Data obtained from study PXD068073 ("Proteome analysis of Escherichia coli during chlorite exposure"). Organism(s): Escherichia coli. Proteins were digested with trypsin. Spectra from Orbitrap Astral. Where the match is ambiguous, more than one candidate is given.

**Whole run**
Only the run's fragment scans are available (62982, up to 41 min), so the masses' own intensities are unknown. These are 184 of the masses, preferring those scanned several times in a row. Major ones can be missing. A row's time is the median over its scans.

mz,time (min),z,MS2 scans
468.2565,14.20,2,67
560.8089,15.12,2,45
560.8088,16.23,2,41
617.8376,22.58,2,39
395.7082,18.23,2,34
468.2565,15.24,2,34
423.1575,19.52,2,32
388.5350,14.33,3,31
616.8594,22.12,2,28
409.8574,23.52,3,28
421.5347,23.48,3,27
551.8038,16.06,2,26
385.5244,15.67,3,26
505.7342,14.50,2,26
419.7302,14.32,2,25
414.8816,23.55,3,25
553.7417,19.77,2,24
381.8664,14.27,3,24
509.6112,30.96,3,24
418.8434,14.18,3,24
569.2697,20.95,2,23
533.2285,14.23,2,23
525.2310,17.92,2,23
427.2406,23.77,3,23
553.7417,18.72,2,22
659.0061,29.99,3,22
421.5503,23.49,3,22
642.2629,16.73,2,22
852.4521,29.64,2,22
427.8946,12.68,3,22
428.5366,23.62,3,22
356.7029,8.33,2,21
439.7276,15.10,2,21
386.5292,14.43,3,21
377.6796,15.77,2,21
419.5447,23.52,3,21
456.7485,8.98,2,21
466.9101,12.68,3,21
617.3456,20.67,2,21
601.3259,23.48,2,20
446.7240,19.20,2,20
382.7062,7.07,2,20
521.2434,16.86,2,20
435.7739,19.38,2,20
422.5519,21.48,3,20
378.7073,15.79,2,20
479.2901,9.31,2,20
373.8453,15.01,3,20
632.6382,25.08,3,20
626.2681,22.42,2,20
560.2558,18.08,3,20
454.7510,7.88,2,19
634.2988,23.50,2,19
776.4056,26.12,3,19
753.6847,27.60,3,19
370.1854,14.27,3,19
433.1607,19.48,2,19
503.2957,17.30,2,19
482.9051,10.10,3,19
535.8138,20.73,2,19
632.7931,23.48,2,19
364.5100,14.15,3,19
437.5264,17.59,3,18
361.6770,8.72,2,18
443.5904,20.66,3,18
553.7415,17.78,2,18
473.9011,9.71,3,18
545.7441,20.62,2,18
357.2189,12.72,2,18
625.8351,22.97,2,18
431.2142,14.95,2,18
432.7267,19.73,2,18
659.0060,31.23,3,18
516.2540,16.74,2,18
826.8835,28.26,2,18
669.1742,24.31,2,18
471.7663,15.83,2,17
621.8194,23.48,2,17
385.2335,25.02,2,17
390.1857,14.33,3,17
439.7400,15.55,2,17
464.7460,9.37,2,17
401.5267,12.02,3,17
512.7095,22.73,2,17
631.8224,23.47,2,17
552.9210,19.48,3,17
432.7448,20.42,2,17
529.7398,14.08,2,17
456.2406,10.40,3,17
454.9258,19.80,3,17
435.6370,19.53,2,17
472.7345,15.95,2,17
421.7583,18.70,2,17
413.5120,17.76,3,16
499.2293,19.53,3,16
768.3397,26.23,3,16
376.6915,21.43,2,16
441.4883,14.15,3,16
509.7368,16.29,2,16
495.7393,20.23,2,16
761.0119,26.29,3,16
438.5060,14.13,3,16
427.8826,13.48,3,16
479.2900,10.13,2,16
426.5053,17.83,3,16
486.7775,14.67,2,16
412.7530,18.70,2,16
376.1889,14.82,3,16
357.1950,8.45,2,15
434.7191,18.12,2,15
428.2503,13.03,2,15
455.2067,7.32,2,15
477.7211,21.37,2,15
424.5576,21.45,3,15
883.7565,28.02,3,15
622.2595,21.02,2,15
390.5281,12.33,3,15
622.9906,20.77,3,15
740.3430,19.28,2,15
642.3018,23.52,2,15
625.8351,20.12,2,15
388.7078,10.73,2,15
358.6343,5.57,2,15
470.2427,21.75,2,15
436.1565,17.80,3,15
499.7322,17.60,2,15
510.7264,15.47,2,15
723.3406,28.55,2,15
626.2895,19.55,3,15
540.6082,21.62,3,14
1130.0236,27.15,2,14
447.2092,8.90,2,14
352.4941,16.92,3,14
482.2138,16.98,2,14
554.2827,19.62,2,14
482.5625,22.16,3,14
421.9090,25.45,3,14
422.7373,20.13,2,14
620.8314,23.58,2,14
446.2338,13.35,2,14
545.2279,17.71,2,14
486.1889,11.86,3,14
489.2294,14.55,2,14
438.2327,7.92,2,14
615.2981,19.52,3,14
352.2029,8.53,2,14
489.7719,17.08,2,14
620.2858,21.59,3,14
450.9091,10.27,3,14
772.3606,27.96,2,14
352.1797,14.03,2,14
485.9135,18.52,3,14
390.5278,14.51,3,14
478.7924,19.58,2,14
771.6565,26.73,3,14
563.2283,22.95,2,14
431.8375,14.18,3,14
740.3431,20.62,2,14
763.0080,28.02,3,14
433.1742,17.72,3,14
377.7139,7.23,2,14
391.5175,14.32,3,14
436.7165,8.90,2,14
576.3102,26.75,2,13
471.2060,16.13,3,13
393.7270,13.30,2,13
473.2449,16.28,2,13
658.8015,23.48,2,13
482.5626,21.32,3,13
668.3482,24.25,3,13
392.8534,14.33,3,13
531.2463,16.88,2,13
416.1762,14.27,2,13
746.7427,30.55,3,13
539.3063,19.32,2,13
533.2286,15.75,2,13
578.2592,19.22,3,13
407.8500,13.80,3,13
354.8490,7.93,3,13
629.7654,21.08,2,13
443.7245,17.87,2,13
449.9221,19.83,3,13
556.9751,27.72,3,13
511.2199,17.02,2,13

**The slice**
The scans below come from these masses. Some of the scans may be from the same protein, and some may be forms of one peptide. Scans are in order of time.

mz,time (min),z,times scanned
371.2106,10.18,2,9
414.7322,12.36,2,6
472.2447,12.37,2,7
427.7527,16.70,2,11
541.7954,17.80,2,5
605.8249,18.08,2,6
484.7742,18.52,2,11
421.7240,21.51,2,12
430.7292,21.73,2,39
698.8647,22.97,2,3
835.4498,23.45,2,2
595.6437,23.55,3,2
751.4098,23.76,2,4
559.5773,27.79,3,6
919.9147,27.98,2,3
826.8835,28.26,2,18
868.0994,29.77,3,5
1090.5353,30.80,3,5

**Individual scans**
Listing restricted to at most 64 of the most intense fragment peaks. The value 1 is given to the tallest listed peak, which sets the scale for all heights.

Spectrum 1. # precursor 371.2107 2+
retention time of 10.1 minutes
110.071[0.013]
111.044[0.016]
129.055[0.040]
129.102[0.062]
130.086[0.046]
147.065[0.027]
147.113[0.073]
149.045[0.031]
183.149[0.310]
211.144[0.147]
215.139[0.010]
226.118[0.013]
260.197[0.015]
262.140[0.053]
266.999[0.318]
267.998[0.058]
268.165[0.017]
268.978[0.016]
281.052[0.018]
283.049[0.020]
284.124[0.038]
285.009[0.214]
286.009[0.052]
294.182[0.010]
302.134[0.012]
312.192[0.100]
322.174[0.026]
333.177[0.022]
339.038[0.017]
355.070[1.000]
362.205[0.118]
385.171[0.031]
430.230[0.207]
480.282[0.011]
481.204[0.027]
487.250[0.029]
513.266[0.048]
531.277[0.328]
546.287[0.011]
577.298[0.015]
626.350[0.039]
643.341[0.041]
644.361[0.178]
Call: PLTPADK
Estimated confidence: near certain
Runners-up: none in contention
Protein: Protein-methionine-sulfoxide reductase catalytic subunit MsrP (msrP, P76342)
Fragment matches:
147.11 → y_1
262.14 → y_2
333.18 → y_3
430.23 → y_4
531.28 → y_5
644.36 → y_6
211.14 → b_2
312.19 → b_3
480.28 → b_5
129.10 → y_1-H2O
130.09 → y_1-NH3
513.27 → y_5-H2O
626.35 → y_6-H2O
294.18 → b_3-H2O
577.30 → b_6-H2O
183.15 → a_2
362.21 → precursor-H2O(2+)
215.14 → internal-LT
284.12 → internal-PAD
385.17 → internal-TPAD

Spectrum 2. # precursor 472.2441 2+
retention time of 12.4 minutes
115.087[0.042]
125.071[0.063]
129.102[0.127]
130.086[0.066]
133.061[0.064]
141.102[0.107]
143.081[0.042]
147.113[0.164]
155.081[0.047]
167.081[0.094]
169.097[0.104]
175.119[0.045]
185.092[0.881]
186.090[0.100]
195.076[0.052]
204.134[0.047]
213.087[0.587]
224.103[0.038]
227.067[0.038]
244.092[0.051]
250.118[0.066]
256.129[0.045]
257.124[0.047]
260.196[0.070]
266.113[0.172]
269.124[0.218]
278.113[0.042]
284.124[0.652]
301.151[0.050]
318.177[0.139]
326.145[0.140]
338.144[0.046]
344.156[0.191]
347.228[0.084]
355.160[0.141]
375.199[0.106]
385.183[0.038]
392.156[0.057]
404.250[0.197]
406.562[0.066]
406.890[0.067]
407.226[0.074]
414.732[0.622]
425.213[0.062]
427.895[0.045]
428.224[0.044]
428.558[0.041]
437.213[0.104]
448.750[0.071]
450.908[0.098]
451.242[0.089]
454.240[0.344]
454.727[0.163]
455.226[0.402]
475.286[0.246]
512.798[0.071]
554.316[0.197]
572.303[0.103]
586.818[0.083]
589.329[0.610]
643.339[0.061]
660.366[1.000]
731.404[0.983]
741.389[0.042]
Call: DPAANAGSLK
Estimated confidence: near certain
Runners-up: none in contention
Protein: Protein-methionine-sulfoxide reductase catalytic subunit MsrP (msrP, P76342)
Fragment matches:
147.11 → y_1
260.20 → y_2
347.23 → y_3
404.25 → y_4
475.29 → y_5
589.33 → y_6
660.37 → y_7
731.40 → y_8
414.73 → y_9(2+)
213.09 → b_2
284.12 → b_3
355.16 → b_4
129.10 → y_1-H2O
130.09 → y_1-NH3
572.30 → y_6-NH3
643.34 → y_7-NH3
195.08 → b_2-H2O
266.11 → b_3-H2O
185.09 → a_2
256.13 → a_3
115.09 → internal-AA-CO
141.10 → internal-PA-CO
143.08 → internal-AA
169.10 → internal-PA
257.12 → internal-AAN
425.21 → internal-PAANA

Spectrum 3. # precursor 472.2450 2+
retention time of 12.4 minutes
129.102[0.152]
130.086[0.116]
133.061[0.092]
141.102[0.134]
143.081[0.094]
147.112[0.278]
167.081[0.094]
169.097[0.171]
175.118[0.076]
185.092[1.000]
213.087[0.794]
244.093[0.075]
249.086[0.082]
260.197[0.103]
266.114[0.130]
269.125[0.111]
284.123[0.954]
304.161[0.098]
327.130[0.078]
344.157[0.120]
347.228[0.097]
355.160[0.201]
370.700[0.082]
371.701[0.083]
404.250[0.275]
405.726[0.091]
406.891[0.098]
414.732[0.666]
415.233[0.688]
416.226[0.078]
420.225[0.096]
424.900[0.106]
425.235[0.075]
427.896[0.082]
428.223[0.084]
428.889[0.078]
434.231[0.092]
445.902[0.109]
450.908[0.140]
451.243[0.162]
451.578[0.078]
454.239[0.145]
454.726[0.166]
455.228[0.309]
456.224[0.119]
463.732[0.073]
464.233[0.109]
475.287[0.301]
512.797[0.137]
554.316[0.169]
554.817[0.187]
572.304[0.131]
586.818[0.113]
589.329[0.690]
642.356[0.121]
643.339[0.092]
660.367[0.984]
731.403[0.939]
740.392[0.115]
The same precursor as scan 2 and at about the same time. Recurring here: that scan's y_2, y_3, y_4, y_5, y_6, y_7, y_8 and y_9(2+).
Call: DPAANAGSLK
Estimated confidence: near certain
Runners-up: none in contention
Protein: Protein-methionine-sulfoxide reductase catalytic subunit MsrP (msrP, P76342)
Fragment matches:
147.11 → y_1
260.20 → y_2
347.23 → y_3
404.25 → y_4
475.29 → y_5
589.33 → y_6
660.37 → y_7
731.40 → y_8
414.73 → y_9(2+)
213.09 → b_2
284.12 → b_3
355.16 → b_4
129.10 → y_1-H2O
130.09 → y_1-NH3
572.30 → y_6-NH3
642.36 → y_7-H2O
643.34 → y_7-NH3
405.73 → y_9-H2O(2+)
266.11 → b_3-H2O
185.09 → a_2
463.73 → precursor-NH3(2+)
141.10 → internal-PA-CO
143.08 → internal-AA
169.10 → internal-PA
415.23 → y_9(2+) isotope

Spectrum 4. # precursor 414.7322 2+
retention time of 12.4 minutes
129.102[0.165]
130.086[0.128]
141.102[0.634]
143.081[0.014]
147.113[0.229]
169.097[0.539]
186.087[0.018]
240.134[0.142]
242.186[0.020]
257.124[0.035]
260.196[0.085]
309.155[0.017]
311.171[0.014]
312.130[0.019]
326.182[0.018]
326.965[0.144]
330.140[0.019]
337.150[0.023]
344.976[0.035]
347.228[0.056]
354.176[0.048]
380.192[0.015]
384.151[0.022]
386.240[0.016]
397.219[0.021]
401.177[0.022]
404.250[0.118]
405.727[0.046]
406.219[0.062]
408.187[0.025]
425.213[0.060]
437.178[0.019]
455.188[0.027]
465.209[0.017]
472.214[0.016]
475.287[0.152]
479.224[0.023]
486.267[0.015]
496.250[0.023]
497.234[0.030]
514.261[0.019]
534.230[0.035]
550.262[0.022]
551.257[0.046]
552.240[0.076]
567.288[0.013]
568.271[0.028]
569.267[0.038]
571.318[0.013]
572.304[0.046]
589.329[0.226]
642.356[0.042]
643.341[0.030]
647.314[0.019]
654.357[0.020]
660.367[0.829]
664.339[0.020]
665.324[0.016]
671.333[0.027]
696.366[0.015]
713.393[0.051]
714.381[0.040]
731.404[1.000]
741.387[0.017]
Against scan 2, the neutral mass is about 115.02 Da lighter. Shared peaks include scan 2's y_1, y_2, y_3, y_4, y_5, y_6, y_7 and y_8. Moved by the same mass: that scan's b_3 to 169.10 (b_2 here), b_4 to 240.13 (b_3 here).
Call: PAANAGSLK
Estimated confidence: near certain
Runners-up: none in contention
Protein: Protein-methionine-sulfoxide reductase catalytic subunit MsrP (msrP, P76342)
Fragment matches:
147.11 → y_1
260.20 → y_2
347.23 → y_3
404.25 → y_4
475.29 → y_5
589.33 → y_6
660.37 → y_7
731.40 → y_8
169.10 → b_2
240.13 → b_3
354.18 → b_4
425.21 → b_5
569.27 → b_7
129.10 → y_1-H2O
130.09 → y_1-NH3
242.19 → y_2-H2O
386.24 → y_4-H2O
571.32 → y_6-H2O
572.30 → y_6-NH3
642.36 → y_7-H2O
643.34 → y_7-NH3
713.39 → y_8-H2O
714.38 → y_8-NH3
337.15 → b_4-NH3
408.19 → b_5-NH3
465.21 → b_6-NH3
551.26 → b_7-H2O
552.24 → b_7-NH3
664.34 → b_8-H2O
665.32 → b_8-NH3
141.10 → a_2
326.18 → a_4
397.22 → a_5
405.73 → precursor-H2O(2+)
406.22 → precursor-NH3(2+)
143.08 → internal-AA
186.09 → internal-AN
257.12 → internal-AAN
330.14 → internal-NAGS

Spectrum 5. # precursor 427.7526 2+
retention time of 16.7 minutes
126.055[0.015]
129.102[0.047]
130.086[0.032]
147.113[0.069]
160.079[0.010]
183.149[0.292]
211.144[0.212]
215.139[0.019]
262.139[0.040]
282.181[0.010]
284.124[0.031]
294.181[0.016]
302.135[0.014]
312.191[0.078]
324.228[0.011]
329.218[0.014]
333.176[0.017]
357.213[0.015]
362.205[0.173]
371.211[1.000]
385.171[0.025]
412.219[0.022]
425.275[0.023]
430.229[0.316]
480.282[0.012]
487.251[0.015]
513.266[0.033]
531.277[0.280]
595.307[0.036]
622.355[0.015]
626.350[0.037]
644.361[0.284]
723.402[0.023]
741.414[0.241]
Relative to scan 1, the neutral mass is about 113.08 Da heavier. Recurring here: that scan's y_1, y_2, y_3, y_4, y_5 and y_6. Moved by the same mass: scan 1's b_2 to 324.23 (b_3 here), b_3 to 425.28 (b_4 here).
Call: LPLTPADK
Estimated confidence: near certain
Runners-up: none in contention
Protein: Protein-methionine-sulfoxide reductase catalytic subunit MsrP (msrP, P76342)
Fragment matches:
147.11 → y_1
262.14 → y_2
333.18 → y_3
430.23 → y_4
531.28 → y_5
644.36 → y_6
741.41 → y_7
371.21 → y_7(2+)
211.14 → b_2
324.23 → b_3
425.28 → b_4
129.10 → y_1-H2O
130.09 → y_1-NH3
412.22 → y_4-H2O
513.27 → y_5-H2O
626.35 → y_6-H2O
723.40 → y_7-H2O
362.21 → y_7-H2O(2+)
183.15 → a_2
215.14 → internal-LT
284.12 → internal-PAD
294.18 → internal-PLT-H2O
312.19 → internal-PLT
385.17 → internal-TPAD
480.28 → internal-PLTPA
595.31 → internal-PLTPAD

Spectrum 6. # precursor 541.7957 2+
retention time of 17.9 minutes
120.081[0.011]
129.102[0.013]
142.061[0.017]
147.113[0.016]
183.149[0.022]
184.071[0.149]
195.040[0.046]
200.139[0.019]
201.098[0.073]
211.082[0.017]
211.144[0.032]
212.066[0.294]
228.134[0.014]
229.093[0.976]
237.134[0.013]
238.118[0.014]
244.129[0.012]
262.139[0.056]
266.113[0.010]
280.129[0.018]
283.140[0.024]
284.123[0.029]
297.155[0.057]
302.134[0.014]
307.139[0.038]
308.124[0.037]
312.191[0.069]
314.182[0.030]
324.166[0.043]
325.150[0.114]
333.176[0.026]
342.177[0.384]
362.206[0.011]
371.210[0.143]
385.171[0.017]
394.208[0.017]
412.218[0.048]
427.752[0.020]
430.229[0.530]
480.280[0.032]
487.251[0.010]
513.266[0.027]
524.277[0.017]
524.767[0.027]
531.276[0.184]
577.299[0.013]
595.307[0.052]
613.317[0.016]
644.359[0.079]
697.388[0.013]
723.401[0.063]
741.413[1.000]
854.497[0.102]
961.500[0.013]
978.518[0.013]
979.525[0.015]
Compared with scan 5, this peptide measures about 228.09 Da heavier. The peaks in common include that scan's y_1, y_2, y_3, y_4, y_5, y_6, y_7 and y_7(2+).
Call: NNLPLTPADK
Estimated confidence: near certain
Runners-up: none in contention
Protein: Protein-methionine-sulfoxide reductase catalytic subunit MsrP (msrP, P76342)
Fragment matches:
147.11 → y_1
262.14 → y_2
333.18 → y_3
430.23 → y_4
531.28 → y_5
644.36 → y_6
741.41 → y_7
371.21 → y_7(2+)
854.50 → y_8
427.75 → y_8(2+)
229.09 → b_2
342.18 → b_3
129.10 → y_1-H2O
244.13 → y_2-H2O
412.22 → y_4-H2O
513.27 → y_5-H2O
723.40 → y_7-H2O
362.21 → y_7-H2O(2+)
211.08 → b_2-H2O
212.07 → b_2-NH3
324.17 → b_3-H2O
325.15 → b_3-NH3
201.10 → a_2
314.18 → a_3
183.15 → internal-LP-CO
200.14 → internal-NL-CO
211.14 → internal-LP
228.13 → internal-NL
284.12 → internal-PAD
312.19 → internal-PLT
385.17 → internal-TPAD
480.28 → internal-PLTPA
595.31 → internal-PLTPAD

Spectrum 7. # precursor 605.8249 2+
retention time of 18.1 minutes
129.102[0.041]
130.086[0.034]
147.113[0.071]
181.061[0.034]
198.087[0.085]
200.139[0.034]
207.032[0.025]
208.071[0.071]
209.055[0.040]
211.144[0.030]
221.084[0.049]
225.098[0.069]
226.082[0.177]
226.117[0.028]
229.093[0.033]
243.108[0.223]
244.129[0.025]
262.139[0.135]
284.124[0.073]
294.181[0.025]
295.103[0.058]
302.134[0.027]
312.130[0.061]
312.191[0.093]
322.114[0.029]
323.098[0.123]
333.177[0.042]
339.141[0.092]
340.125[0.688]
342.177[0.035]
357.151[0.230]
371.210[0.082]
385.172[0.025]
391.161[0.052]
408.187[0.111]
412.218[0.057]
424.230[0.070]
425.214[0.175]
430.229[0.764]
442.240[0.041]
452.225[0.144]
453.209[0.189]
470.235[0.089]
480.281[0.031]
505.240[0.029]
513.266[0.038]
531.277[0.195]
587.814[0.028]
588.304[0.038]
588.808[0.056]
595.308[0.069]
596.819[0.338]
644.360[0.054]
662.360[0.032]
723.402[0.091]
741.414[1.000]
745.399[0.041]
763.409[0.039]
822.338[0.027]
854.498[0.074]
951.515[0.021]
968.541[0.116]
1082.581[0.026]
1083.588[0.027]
Compared with scan 6, the neutral mass is about 128.06 Da heavier. The peaks in common include that scan's y_2, y_3, y_4, y_5, y_6, y_7, y_7(2+) and y_8. Shifted by that mass: scan 6's b_2 to 357.15 (b_3 here), b_3 to 470.24 (b_4 here).
Call: QNNLPLTPADK
Estimated confidence: near certain
Runners-up: none in contention
Protein: Protein-methionine-sulfoxide reductase catalytic subunit MsrP (msrP, P76342)
Fragment matches:
147.11 → y_1
262.14 → y_2
333.18 → y_3
430.23 → y_4
531.28 → y_5
644.36 → y_6
741.41 → y_7
371.21 → y_7(2+)
854.50 → y_8
968.54 → y_9
1082.58 → y_10
243.11 → b_2
357.15 → b_3
470.24 → b_4
129.10 → y_1-H2O
130.09 → y_1-NH3
244.13 → y_2-H2O
412.22 → y_4-H2O
513.27 → y_5-H2O
723.40 → y_7-H2O
951.52 → y_9-NH3
225.10 → b_2-H2O
226.08 → b_2-NH3
339.14 → b_3-H2O
340.13 → b_3-NH3
452.23 → b_4-H2O
453.21 → b_4-NH3
662.36 → b_6-H2O
763.41 → b_7-H2O
442.24 → a_4
596.82 → precursor-H2O(2+)
211.14 → internal-LP
229.09 → internal-NN
284.12 → internal-PAD
294.18 → internal-PLT-H2O
312.19 → internal-PLT
342.18 → internal-NNL
385.17 → internal-TPAD
480.28 → internal-PLTPA
595.31 → internal-PLTPAD
1083.59 → y_10 isotope

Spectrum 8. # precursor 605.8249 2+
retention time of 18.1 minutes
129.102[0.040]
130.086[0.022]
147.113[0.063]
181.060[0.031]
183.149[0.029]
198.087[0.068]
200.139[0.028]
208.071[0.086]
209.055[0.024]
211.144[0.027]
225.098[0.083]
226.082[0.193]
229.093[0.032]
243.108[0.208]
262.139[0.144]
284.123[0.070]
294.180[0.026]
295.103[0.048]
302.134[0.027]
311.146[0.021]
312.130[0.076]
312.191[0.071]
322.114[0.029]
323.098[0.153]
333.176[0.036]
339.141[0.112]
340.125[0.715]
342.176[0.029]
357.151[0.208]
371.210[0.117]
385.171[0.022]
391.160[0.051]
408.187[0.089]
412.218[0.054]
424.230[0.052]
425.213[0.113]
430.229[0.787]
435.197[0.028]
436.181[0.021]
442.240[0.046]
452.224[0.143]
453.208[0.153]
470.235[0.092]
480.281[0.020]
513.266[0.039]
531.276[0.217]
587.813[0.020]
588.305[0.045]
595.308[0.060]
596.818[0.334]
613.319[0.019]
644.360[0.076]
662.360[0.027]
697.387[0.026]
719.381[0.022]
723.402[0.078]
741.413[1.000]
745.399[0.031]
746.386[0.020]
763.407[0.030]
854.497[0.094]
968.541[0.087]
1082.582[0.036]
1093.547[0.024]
The same precursor as scan 7 and at about the same time. Shared peaks include scan 7's y_4, y_5, y_6, y_7, y_7(2+), y_8, y_9 and y_10.
Call: QNNLPLTPADK
Estimated confidence: near certain
Runners-up: none in contention
Protein: Protein-methionine-sulfoxide reductase catalytic subunit MsrP (msrP, P76342)
Fragment matches:
147.11 → y_1
262.14 → y_2
333.18 → y_3
430.23 → y_4
531.28 → y_5
644.36 → y_6
741.41 → y_7
371.21 → y_7(2+)
854.50 → y_8
968.54 → y_9
1082.58 → y_10
243.11 → b_2
357.15 → b_3
470.24 → b_4
129.10 → y_1-H2O
130.09 → y_1-NH3
412.22 → y_4-H2O
513.27 → y_5-H2O
723.40 → y_7-H2O
225.10 → b_2-H2O
226.08 → b_2-NH3
339.14 → b_3-H2O
340.13 → b_3-NH3
452.22 → b_4-H2O
453.21 → b_4-NH3
662.36 → b_6-H2O
763.41 → b_7-H2O
442.24 → a_4
596.82 → precursor-H2O(2+)
183.15 → internal-LP-CO
211.14 → internal-LP
229.09 → internal-NN
284.12 → internal-PAD
294.18 → internal-PLT-H2O
312.19 → internal-PLT
342.18 → internal-NNL
385.17 → internal-TPAD
480.28 → internal-PLTPA
595.31 → internal-PLTPAD

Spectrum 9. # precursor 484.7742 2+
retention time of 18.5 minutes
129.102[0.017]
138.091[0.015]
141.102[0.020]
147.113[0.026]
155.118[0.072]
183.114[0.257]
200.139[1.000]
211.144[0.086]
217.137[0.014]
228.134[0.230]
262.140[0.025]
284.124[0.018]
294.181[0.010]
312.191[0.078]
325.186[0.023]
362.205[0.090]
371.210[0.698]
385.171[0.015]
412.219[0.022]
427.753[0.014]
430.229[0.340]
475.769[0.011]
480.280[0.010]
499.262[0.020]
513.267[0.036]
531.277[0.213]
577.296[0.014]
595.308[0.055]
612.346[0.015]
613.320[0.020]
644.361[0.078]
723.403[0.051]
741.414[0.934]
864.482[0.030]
Relative to scan 6, this peptide measures about 114.04 Da lighter. Recurring here: that scan's y_1, y_2, y_4, y_5, y_6, y_7, y_7(2+) and y_8(2+). Moved by the same mass: that scan's b_3 to 228.13 (b_2 here).
Call: NLPLTPADK
Estimated confidence: near certain
Runners-up: none in contention
Protein: Protein-methionine-sulfoxide reductase catalytic subunit MsrP (msrP, P76342)
Fragment matches:
147.11 → y_1
262.14 → y_2
430.23 → y_4
531.28 → y_5
644.36 → y_6
741.41 → y_7
371.21 → y_7(2+)
427.75 → y_8(2+)
228.13 → b_2
325.19 → b_3
129.10 → y_1-H2O
412.22 → y_4-H2O
513.27 → y_5-H2O
723.40 → y_7-H2O
362.21 → y_7-H2O(2+)
200.14 → a_2
475.77 → precursor-H2O(2+)
211.14 → internal-LP
284.12 → internal-PAD
294.18 → internal-PLT-H2O
312.19 → internal-PLT
385.17 → internal-TPAD
480.28 → internal-PLTPA
595.31 → internal-PLTPAD

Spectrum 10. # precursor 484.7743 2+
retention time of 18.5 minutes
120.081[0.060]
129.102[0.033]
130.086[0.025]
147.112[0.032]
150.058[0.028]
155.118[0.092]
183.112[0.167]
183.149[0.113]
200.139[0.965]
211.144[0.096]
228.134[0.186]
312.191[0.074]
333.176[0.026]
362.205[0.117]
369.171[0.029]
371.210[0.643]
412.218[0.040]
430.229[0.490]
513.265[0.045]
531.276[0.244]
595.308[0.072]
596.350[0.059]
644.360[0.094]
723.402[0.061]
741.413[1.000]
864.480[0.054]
Same precursor as scan 9 and at about the same time. Recurring here: that scan's b_2, y_1, y_4, y_5, y_6, y_7 and y_7(2+).
Call: NLPLTPADK
Estimated confidence: near certain
Runners-up: none in contention
Protein: Protein-methionine-sulfoxide reductase catalytic subunit MsrP (msrP, P76342)
Fragment matches:
147.11 → y_1
333.18 → y_3
430.23 → y_4
531.28 → y_5
644.36 → y_6
741.41 → y_7
371.21 → y_7(2+)
228.13 → b_2
129.10 → y_1-H2O
130.09 → y_1-NH3
412.22 → y_4-H2O
513.27 → y_5-H2O
723.40 → y_7-H2O
362.21 → y_7-H2O(2+)
200.14 → a_2
183.15 → internal-LP-CO
211.14 → internal-LP
312.19 → internal-PLT
595.31 → internal-PLTPAD

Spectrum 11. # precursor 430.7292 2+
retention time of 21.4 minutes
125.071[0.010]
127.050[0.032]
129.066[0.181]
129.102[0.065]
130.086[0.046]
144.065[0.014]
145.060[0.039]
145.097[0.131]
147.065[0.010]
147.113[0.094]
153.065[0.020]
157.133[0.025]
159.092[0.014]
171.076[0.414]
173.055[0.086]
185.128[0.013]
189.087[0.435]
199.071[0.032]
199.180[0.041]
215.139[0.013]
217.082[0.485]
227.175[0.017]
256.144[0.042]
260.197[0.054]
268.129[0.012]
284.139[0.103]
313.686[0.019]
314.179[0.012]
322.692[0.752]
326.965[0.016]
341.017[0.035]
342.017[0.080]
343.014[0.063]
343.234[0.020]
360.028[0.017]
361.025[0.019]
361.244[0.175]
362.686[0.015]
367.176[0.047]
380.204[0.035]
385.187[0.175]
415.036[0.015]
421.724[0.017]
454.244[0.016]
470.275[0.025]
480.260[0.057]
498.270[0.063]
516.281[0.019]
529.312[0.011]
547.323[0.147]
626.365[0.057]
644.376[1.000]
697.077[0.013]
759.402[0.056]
Call: TDPWTLK
Estimated confidence: near certain
Runners-up: none in contention
Protein: Protein-methionine-sulfoxide reductase catalytic subunit MsrP (msrP, P76342)
Fragment matches:
147.11 → y_1
260.20 → y_2
361.24 → y_3
547.32 → y_4
644.38 → y_5
322.69 → y_5(2+)
759.40 → y_6
380.20 → y_6(2+)
217.08 → b_2
129.10 → y_1-H2O
130.09 → y_1-NH3
343.23 → y_3-H2O
529.31 → y_4-H2O
626.37 → y_5-H2O
313.69 → y_5-H2O(2+)
314.18 → y_5-NH3(2+)
199.07 → b_2-H2O
189.09 → a_2
421.72 → precursor-H2O(2+)
215.14 → internal-TL
256.14 → internal-PW-CO
284.14 → internal-PW
367.18 → internal-PWT-H2O
385.19 → internal-PWT
498.27 → internal-PWTL
159.09 → imm. W

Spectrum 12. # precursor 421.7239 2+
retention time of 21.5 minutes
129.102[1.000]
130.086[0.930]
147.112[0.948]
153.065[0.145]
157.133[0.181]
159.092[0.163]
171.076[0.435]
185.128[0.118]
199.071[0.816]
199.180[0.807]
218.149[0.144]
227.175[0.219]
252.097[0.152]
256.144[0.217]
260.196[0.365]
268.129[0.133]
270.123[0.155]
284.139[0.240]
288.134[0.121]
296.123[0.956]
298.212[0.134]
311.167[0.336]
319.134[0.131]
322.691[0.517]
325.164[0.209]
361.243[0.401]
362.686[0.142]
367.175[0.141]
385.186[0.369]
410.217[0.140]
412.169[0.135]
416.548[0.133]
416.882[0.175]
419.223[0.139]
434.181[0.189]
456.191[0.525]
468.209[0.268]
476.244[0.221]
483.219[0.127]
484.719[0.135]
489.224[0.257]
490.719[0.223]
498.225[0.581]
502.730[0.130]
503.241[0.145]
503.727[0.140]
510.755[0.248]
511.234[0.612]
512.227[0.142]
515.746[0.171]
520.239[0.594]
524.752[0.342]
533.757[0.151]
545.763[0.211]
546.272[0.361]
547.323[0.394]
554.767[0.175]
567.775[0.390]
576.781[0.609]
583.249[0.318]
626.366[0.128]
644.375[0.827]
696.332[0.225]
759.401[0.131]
Against scan 11, this peptide measures about 18.01 Da lighter. Recurring here: scan 11's y_1, y_2, y_3, y_4, y_5, y_5(2+) and y_6. Shifted by that mass: scan 11's b_2 to 199.07.
Call: T(-18.01)DPWTLK
Estimated confidence: very likely
Runners-up: none in contention
Protein: Protein-methionine-sulfoxide reductase catalytic subunit MsrP (msrP, P76342)
Fragment matches:
147.11 → y_1
260.20 → y_2
361.24 → y_3
547.32 → y_4
644.38 → y_5
322.69 → y_5(2+)
759.40 → y_6
199.07 → b_2
296.12 → b_3
583.25 → b_5
696.33 → b_6
129.10 → y_1-H2O
130.09 → y_1-NH3
626.37 → y_5-H2O
171.08 → a_2
268.13 → a_3
367.18 → internal-PWT-H2O
385.19 → internal-PWT
159.09 → imm. W

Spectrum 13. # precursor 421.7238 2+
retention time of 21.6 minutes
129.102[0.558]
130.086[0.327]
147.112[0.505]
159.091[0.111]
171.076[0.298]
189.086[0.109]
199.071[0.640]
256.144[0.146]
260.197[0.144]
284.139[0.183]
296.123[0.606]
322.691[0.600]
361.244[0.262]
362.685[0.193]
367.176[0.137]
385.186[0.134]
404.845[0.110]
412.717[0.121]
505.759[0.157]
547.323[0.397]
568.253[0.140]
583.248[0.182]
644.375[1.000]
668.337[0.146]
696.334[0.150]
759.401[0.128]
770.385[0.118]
Same precursor as scan 12 and at about the same time. Shared peaks include scan 12's b_6, y_1, y_2, y_3, y_4, y_5, y_5(2+) and y_6.
Call: T(-18.01)DPWTLK
Estimated confidence: very likely
Runners-up: none in contention
Protein: Protein-methionine-sulfoxide reductase catalytic subunit MsrP (msrP, P76342)
Fragment matches:
147.11 → y_1
260.20 → y_2
361.24 → y_3
547.32 → y_4
644.38 → y_5
322.69 → y_5(2+)
759.40 → y_6
199.07 → b_2
296.12 → b_3
583.25 → b_5
696.33 → b_6
129.10 → y_1-H2O
130.09 → y_1-NH3
171.08 → a_2
668.34 → a_6
412.72 → precursor-H2O(2+)
256.14 → internal-PW-CO
284.14 → internal-PW
367.18 → internal-PWT-H2O
385.19 → internal-PWT
159.09 → imm. W

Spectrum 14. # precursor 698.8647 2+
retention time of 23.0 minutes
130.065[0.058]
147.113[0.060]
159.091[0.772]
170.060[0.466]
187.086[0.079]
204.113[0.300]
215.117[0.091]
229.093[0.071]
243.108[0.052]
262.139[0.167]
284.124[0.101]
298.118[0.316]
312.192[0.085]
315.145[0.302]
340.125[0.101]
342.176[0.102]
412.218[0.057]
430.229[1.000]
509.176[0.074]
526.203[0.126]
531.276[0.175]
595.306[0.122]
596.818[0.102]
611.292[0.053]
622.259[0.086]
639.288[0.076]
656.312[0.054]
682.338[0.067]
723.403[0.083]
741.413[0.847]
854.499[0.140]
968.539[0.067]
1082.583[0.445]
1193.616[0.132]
Relative to scan 7, the neutral mass is about 186.08 Da heavier. Shared peaks include scan 7's y_1, y_2, y_4, y_5, y_7, y_8, y_9 and y_10. Shifted by that mass: scan 7's b_4 to 656.31 (b_5 here).
Call: WQNNLPLTPADK
Estimated confidence: near certain
Runners-up: none in contention
Protein: Protein-methionine-sulfoxide reductase catalytic subunit MsrP (msrP, P76342)
Fragment matches:
147.11 → y_1
262.14 → y_2
430.23 → y_4
531.28 → y_5
741.41 → y_7
854.50 → y_8
968.54 → y_9
1082.58 → y_10
315.15 → b_2
656.31 → b_5
412.22 → y_4-H2O
723.40 → y_7-H2O
1193.62 → y_11-NH3
596.82 → y_11-H2O(2+)
298.12 → b_2-NH3
526.20 → b_4-NH3
639.29 → b_5-NH3
229.09 → internal-NN
243.11 → internal-QN
284.12 → internal-PAD
312.19 → internal-PLT
342.18 → internal-NNL
595.31 → internal-PLTPAD
159.09 → imm. W

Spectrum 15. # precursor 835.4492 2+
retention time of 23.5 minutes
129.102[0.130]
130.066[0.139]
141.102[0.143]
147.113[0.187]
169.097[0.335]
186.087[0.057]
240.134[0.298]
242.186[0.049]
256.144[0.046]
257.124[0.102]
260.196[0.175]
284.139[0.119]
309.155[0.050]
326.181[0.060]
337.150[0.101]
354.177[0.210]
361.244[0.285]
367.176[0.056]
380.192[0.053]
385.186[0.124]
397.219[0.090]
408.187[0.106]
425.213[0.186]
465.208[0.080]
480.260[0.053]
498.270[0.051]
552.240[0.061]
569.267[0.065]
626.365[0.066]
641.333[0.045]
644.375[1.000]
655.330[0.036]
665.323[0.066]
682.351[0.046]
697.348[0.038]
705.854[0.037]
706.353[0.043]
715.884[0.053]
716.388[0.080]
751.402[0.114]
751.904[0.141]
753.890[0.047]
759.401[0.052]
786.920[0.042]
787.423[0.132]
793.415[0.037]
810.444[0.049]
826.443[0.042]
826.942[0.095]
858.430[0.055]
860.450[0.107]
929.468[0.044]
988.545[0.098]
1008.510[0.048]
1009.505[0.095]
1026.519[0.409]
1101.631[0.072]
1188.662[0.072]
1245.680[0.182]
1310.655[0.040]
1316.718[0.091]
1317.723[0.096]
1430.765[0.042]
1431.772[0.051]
Relative to scan 11, the neutral mass is about 809.44 Da heavier. Shared peaks include that scan's y_1, y_2, y_3, y_5 and y_6. Shifted by that mass: scan 11's b_2 to 1026.52 (b_11 here).
Call: PAANAGSLKTDPWTLK
Estimated confidence: near certain
Runners-up: none in contention
Protein: Protein-methionine-sulfoxide reductase catalytic subunit MsrP (msrP, P76342)
Fragment matches:
147.11 → y_1
260.20 → y_2
361.24 → y_3
644.38 → y_5
759.40 → y_6
860.45 → y_7
988.55 → y_8
1101.63 → y_9
1188.66 → y_10
1245.68 → y_11
1316.72 → y_12
1430.77 → y_13
715.88 → y_13(2+)
751.40 → y_14(2+)
786.92 → y_15(2+)
169.10 → b_2
240.13 → b_3
354.18 → b_4
425.21 → b_5
569.27 → b_7
682.35 → b_8
810.44 → b_9
1026.52 → b_11
655.33 → b_13(2+)
705.85 → b_14(2+)
129.10 → y_1-H2O
242.19 → y_2-H2O
626.37 → y_5-H2O
337.15 → b_4-NH3
408.19 → b_5-NH3
465.21 → b_6-NH3
552.24 → b_7-NH3
665.32 → b_8-NH3
793.42 → b_9-NH3
1008.51 → b_11-H2O
141.10 → a_2
326.18 → a_4
397.22 → a_5
826.44 → precursor-H2O(2+)
186.09 → internal-AN
256.14 → internal-PW-CO
257.12 → internal-AAN
284.14 → internal-PW
367.18 → internal-PWT-H2O
385.19 → internal-PWT
498.27 → internal-PWTL
706.35 → b_14(2+) isotope
716.39 → y_13(2+) isotope
751.90 → y_14(2+) isotope
1317.72 → y_12 isotope
1431.77 → y_13 isotope

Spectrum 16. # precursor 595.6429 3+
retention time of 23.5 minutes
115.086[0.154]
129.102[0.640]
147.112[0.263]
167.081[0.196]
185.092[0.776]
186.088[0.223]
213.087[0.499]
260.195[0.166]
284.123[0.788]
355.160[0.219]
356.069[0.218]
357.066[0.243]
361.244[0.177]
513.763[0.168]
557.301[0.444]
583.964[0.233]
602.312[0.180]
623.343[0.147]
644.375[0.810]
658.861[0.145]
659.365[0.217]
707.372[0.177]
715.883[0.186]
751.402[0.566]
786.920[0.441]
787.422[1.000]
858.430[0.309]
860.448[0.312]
Against scan 15, this peptide measures about 115.02 Da heavier. The peaks in common include that scan's y_1, y_2, y_3, y_5, y_7, y_13(2+), y_14(2+) and y_15(2+). Moved by the same mass: scan 15's b_2 to 284.12 (b_3 here), b_3 to 355.16 (b_4 here).
Call: DPAANAGSLKTDPWTLK
Estimated confidence: near certain
Runners-up: none in contention
Protein: Protein-methionine-sulfoxide reductase catalytic subunit MsrP (msrP, P76342)
Fragment matches:
147.11 → y_1
260.20 → y_2
361.24 → y_3
644.38 → y_5
860.45 → y_7
623.34 → y_11(2+)
658.86 → y_12(2+)
715.88 → y_13(2+)
751.40 → y_14(2+)
786.92 → y_15(2+)
557.30 → y_16(3+)
213.09 → b_2
284.12 → b_3
355.16 → b_4
513.76 → b_11(2+)
129.10 → y_1-H2O
707.37 → y_13-NH3(2+)
185.09 → a_2
186.09 → internal-AN
659.37 → y_12(2+) isotope

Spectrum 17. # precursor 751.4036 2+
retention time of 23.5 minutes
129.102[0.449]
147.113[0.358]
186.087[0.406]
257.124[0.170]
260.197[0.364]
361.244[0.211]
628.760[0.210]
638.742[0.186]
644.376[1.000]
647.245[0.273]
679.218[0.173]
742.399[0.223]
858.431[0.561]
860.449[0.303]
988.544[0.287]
Against scan 15, the neutral mass is about 168.09 Da lighter. Shared peaks include scan 15's y_1, y_2, y_3, y_5, y_7 and y_8. Shifted by that mass: scan 15's b_4 to 186.09 (b_2 here), b_5 to 257.12 (b_3 here), b_11 to 858.43 (b_9 here).
Call: ANAGSLKTDPWTLK
Estimated confidence: near certain
Runners-up: none in contention
Protein: Protein-methionine-sulfoxide reductase catalytic subunit MsrP (msrP, P76342)
Fragment matches:
147.11 → y_1
260.20 → y_2
361.24 → y_3
644.38 → y_5
860.45 → y_7
988.54 → y_8
186.09 → b_2
257.12 → b_3
858.43 → b_9
129.10 → y_1-H2O
742.40 → precursor-H2O(2+)

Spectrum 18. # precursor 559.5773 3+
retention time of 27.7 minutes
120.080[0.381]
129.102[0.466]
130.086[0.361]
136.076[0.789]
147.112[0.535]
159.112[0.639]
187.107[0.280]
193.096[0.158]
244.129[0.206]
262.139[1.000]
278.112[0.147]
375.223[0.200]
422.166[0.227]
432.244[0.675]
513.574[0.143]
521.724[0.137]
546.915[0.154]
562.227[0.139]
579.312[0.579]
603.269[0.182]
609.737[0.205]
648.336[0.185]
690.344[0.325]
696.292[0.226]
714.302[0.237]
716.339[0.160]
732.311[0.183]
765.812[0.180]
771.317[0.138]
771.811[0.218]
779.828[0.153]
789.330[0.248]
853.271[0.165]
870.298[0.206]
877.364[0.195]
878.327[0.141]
Call: VSGYNNFYEFGLDK with an aluminium ion in place of three protons (+23.958 Da); the site is not settled
Estimated confidence: very likely
Runners-up: none in contention
Protein: Protein-methionine-sulfoxide reductase catalytic subunit MsrP (msrP, P76342)
Fragment matches:
147.11 → y_1
262.14 → y_2
375.22 → y_3
432.24 → y_4
579.31 → y_5
732.31 → y_6
521.72 → y_8(2+)
789.33 → y_13(2+)
187.11 → b_2
244.13 → b_3
129.10 → y_1-H2O
130.09 → y_1-NH3
714.30 → y_6-H2O
877.36 → y_7-H2O
159.11 → a_2
278.11 → internal-YN
422.17 → internal-SGYN
120.08 → imm. F
136.08 → imm. Y

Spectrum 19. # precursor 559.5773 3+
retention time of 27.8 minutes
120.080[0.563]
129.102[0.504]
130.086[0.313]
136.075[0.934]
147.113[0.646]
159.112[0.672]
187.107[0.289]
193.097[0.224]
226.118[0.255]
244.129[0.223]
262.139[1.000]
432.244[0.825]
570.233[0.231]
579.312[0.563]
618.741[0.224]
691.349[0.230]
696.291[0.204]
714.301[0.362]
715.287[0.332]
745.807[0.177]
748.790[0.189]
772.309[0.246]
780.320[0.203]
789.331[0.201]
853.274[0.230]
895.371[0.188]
Same precursor as scan 18 and at about the same time. Shared peaks include scan 18's b_2, b_3, y_1, y_2, y_4, y_5 and y_13(2+).
Call: VSGYNNFYEFGLDK, carrying an aluminium ion in place of three protons (+23.958 Da) at an undetermined site
Estimated confidence: very likely
Runners-up: none in contention
Protein: Protein-methionine-sulfoxide reductase catalytic subunit MsrP (msrP, P76342)
Fragment matches:
147.11 → y_1
262.14 → y_2
432.24 → y_4
579.31 → y_5
895.37 → y_7
745.81 → y_12(2+)
789.33 → y_13(2+)
187.11 → b_2
244.13 → b_3
129.10 → y_1-H2O
130.09 → y_1-NH3
714.30 → y_6-H2O
715.29 → y_6-NH3
570.23 → y_9-NH3(2+)
780.32 → y_13-H2O(2+)
226.12 → b_3-H2O
159.11 → a_2
120.08 → imm. F
136.08 → imm. Y

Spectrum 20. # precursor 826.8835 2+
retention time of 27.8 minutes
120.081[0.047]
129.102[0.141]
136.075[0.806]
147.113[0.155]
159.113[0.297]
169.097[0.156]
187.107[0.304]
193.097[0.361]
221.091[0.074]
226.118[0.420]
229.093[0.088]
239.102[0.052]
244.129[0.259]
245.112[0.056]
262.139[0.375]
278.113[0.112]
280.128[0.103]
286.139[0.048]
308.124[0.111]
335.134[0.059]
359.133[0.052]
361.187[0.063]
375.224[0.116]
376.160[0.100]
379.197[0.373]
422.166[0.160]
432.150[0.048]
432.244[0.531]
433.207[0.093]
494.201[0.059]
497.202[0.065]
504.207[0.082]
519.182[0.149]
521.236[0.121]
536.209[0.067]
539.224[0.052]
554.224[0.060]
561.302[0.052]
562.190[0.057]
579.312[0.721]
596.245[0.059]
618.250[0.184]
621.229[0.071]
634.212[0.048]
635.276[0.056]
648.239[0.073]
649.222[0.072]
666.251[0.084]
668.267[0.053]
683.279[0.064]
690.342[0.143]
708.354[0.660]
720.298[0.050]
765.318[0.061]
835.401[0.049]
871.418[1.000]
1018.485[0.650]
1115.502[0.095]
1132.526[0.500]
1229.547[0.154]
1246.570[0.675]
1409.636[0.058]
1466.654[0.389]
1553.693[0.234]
Against scan 18, the neutral mass is about 23.96 Da lighter. Recurring here: scan 18's b_2, b_3, y_1, y_2, y_3, y_4 and y_5. Moved by the same mass: that scan's y_6 to 708.35.
Call: VSGYNNFYEFGLDK
Estimated confidence: near certain
Runners-up: none in contention
Protein: Protein-methionine-sulfoxide reductase catalytic subunit MsrP (msrP, P76342)
Fragment matches:
147.11 → y_1
262.14 → y_2
375.22 → y_3
432.24 → y_4
579.31 → y_5
708.35 → y_6
871.42 → y_7
1018.49 → y_8
1132.53 → y_9
1246.57 → y_10
1409.64 → y_11
1466.65 → y_12
1553.69 → y_13
187.11 → b_2
244.13 → b_3
521.24 → b_5
635.28 → b_6
129.10 → y_1-H2O
245.11 → y_2-NH3
561.30 → y_5-H2O
690.34 → y_6-H2O
1115.50 → y_9-NH3
1229.55 → y_10-NH3
169.10 → b_2-H2O
226.12 → b_3-H2O
504.21 → b_5-NH3
618.25 → b_6-NH3
765.32 → b_7-NH3
159.11 → a_2
193.10 → internal-GY-CO
221.09 → internal-GY
229.09 → internal-NN
278.11 → internal-YN
286.14 → internal-GLD
308.12 → internal-SGY
335.13 → internal-GYN
376.16 → internal-NNF
422.17 → internal-SGYN
433.21 → internal-FGLD
497.20 → internal-YEFG
539.22 → internal-YNNF
554.22 → internal-NFYE
120.08 → imm. F
136.08 → imm. Y

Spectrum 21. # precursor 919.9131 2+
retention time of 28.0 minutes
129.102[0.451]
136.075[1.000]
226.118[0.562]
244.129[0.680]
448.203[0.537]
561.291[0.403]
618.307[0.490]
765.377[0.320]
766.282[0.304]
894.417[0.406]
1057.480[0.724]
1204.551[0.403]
Against scan 20, this peptide measures about 186.06 Da heavier. Recurring here: that scan's b_3. Shifted by that mass: scan 20's y_2 to 448.20 (y_4 here), y_3 to 561.29 (y_5 here), y_4 to 618.31 (y_6 here), y_5 to 765.38 (y_7 here), y_6 to 894.42 (y_8 here).
Call: VSGYNNFYEFGLDKAD
Estimated confidence: near certain
Runners-up: none in contention
Protein: Protein-methionine-sulfoxide reductase catalytic subunit MsrP (msrP, P76342)
Fragment matches:
448.20 → y_4
561.29 → y_5
618.31 → y_6
765.38 → y_7
894.42 → y_8
1057.48 → y_9
1204.55 → y_10
244.13 → b_3
226.12 → b_3-H2O
136.08 → imm. Y

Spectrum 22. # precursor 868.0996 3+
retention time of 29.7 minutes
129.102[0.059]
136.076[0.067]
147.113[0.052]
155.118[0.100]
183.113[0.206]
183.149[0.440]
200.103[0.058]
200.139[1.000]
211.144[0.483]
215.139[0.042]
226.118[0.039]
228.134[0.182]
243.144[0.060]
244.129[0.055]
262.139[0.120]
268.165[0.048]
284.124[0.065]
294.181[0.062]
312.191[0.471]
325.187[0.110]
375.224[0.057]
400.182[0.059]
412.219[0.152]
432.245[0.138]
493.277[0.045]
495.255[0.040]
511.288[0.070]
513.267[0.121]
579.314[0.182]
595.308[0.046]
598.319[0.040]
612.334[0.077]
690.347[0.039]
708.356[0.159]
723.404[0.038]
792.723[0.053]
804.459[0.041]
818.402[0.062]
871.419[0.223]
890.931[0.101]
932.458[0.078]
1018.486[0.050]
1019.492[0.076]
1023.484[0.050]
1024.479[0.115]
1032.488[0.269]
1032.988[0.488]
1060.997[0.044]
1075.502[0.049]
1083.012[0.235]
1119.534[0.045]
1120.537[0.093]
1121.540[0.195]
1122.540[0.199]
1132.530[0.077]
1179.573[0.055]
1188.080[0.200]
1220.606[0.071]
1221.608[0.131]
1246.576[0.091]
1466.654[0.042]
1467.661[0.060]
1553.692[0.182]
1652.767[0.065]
Relative to scan 20, this peptide measures about 949.52 Da heavier. Shared peaks include that scan's y_5, y_6, y_7, y_8, y_9, y_10, y_12 and y_13.
Call: NLPLTPADKVSGYNNFYEFGLDK
Estimated confidence: near certain
Runners-up: none in contention
Protein: Protein-methionine-sulfoxide reductase catalytic subunit MsrP (msrP, P76342)
Fragment matches:
147.11 → y_1
262.14 → y_2
375.22 → y_3
432.25 → y_4
579.31 → y_5
708.36 → y_6
871.42 → y_7
1018.49 → y_8
1132.53 → y_9
1246.58 → y_10
1466.65 → y_12
1553.69 → y_13
1652.77 → y_14
890.93 → y_15(2+)
1032.49 → y_18(2+)
1083.01 → y_19(2+)
1188.08 → y_21(2+)
228.13 → b_2
325.19 → b_3
129.10 → y_1-H2O
244.13 → y_2-H2O
690.35 → y_6-H2O
1023.48 → y_18-H2O(2+)
1179.57 → y_21-NH3(2+)
200.14 → a_2
183.15 → internal-LP-CO
211.14 → internal-LP
215.14 → internal-LT
284.12 → internal-PAD
294.18 → internal-PLT-H2O
312.19 → internal-PLT
412.22 → internal-PADK
511.29 → internal-PADKV
595.31 → internal-PLTPAD
598.32 → internal-PADKVS
136.08 → imm. Y
1032.99 → y_18(2+) isotope
1467.66 → y_12 isotope

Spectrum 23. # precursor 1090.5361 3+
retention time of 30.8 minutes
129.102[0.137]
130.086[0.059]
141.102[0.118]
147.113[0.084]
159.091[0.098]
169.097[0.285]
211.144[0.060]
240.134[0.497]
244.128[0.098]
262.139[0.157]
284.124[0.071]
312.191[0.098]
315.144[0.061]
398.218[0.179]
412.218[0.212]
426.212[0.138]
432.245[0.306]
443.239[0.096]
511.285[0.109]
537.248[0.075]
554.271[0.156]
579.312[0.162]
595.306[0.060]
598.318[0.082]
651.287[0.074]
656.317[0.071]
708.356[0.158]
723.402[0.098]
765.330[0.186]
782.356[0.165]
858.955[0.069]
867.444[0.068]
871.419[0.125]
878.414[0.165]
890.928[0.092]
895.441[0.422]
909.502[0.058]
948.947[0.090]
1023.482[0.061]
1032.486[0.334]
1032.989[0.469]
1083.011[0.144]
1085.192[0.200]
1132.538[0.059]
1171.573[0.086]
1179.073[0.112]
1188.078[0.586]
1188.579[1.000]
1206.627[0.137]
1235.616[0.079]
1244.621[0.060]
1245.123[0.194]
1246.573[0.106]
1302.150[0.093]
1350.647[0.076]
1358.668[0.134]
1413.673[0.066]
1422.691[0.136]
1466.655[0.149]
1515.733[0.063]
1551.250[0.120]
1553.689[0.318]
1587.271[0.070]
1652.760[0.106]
Against scan 22, the neutral mass is about 667.31 Da heavier. Shared peaks include that scan's y_10, y_12, y_13, y_14, y_15(2+), y_18(2+), y_19(2+) and y_21(2+). Shifted by that mass: that scan's b_2 to 895.44 (b_8 here).
Call: PAAWQNNLPLTPADKVSGYNNFYEFGLDK
Estimated confidence: near certain
Runners-up: none in contention
Protein: Protein-methionine-sulfoxide reductase catalytic subunit MsrP (msrP, P76342)
Fragment matches:
147.11 → y_1
262.14 → y_2
432.25 → y_4
579.31 → y_5
708.36 → y_6
871.42 → y_7
1132.54 → y_9
1246.57 → y_10
1466.66 → y_12
1553.69 → y_13
1652.76 → y_14
890.93 → y_15(2+)
1032.49 → y_18(2+)
1083.01 → y_19(2+)
1188.08 → y_21(2+)
1244.62 → y_22(2+)
1358.67 → y_24(2+)
1422.69 → y_25(2+)
1515.73 → y_26(2+)
1551.25 → y_27(2+)
169.10 → b_2
240.13 → b_3
426.21 → b_4
554.27 → b_5
782.36 → b_7
895.44 → b_8
1206.63 → b_11
858.96 → b_16(2+)
129.10 → y_1-H2O
130.09 → y_1-NH3
244.13 → y_2-H2O
1023.48 → y_18-H2O(2+)
1179.07 → y_21-H2O(2+)
1235.62 → y_22-H2O(2+)
537.25 → b_5-NH3
651.29 → b_6-NH3
765.33 → b_7-NH3
878.41 → b_8-NH3
141.10 → a_2
398.22 → a_4
867.44 → a_8
211.14 → internal-LP
284.12 → internal-PAD
312.19 → internal-PLT
315.14 → internal-WQ
412.22 → internal-PADK
511.29 → internal-PADKV
595.31 → internal-PLTPAD
598.32 → internal-PADKVS
159.09 → imm. W
1032.99 → y_18(2+) isotope
1188.58 → y_21(2+) isotope

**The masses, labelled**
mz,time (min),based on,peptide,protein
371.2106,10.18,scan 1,PLTPADK,msrP
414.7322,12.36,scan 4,PAANAGSLK,msrP
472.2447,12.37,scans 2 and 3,DPAANAGSLK,msrP
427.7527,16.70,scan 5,LPLTPADK,msrP
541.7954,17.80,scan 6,NNLPLTPADK,msrP
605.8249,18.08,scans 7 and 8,QNNLPLTPADK,msrP
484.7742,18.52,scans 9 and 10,NLPLTPADK,msrP
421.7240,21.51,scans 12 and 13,T(-18.01)DPWTLK,msrP
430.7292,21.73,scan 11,TDPWTLK,msrP
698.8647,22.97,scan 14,WQNNLPLTPADK,msrP
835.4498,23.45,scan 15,PAANAGSLKTDPWTLK,msrP
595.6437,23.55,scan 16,DPAANAGSLKTDPWTLK,msrP
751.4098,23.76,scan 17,ANAGSLKTDPWTLK,msrP
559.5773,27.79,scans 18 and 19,"VSGYNNFYEFGLDK, carrying an aluminium ion in place of three protons (+23.958 Da) at an undetermined site",msrP
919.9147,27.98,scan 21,VSGYNNFYEFGLDKAD,msrP
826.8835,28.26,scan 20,VSGYNNFYEFGLDK,msrP
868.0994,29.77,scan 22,NLPLTPADKVSGYNNFYEFGLDK,msrP
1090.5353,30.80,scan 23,PAAWQNNLPLTPADKVSGYNNFYEFGLDK,msrP

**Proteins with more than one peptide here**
- Scans 1, 2, 3, 4, 5, 6, 7, 8, 9, 10, 11, 12, 13, 14, 15, 16, 17, 18, 19, 20, 21, 22 and 23: 16 peptides of Protein-methionine-sulfoxide reductase catalytic subunit MsrP (msrP, P76342). These scans cover residues 69-115 of its 334 residues.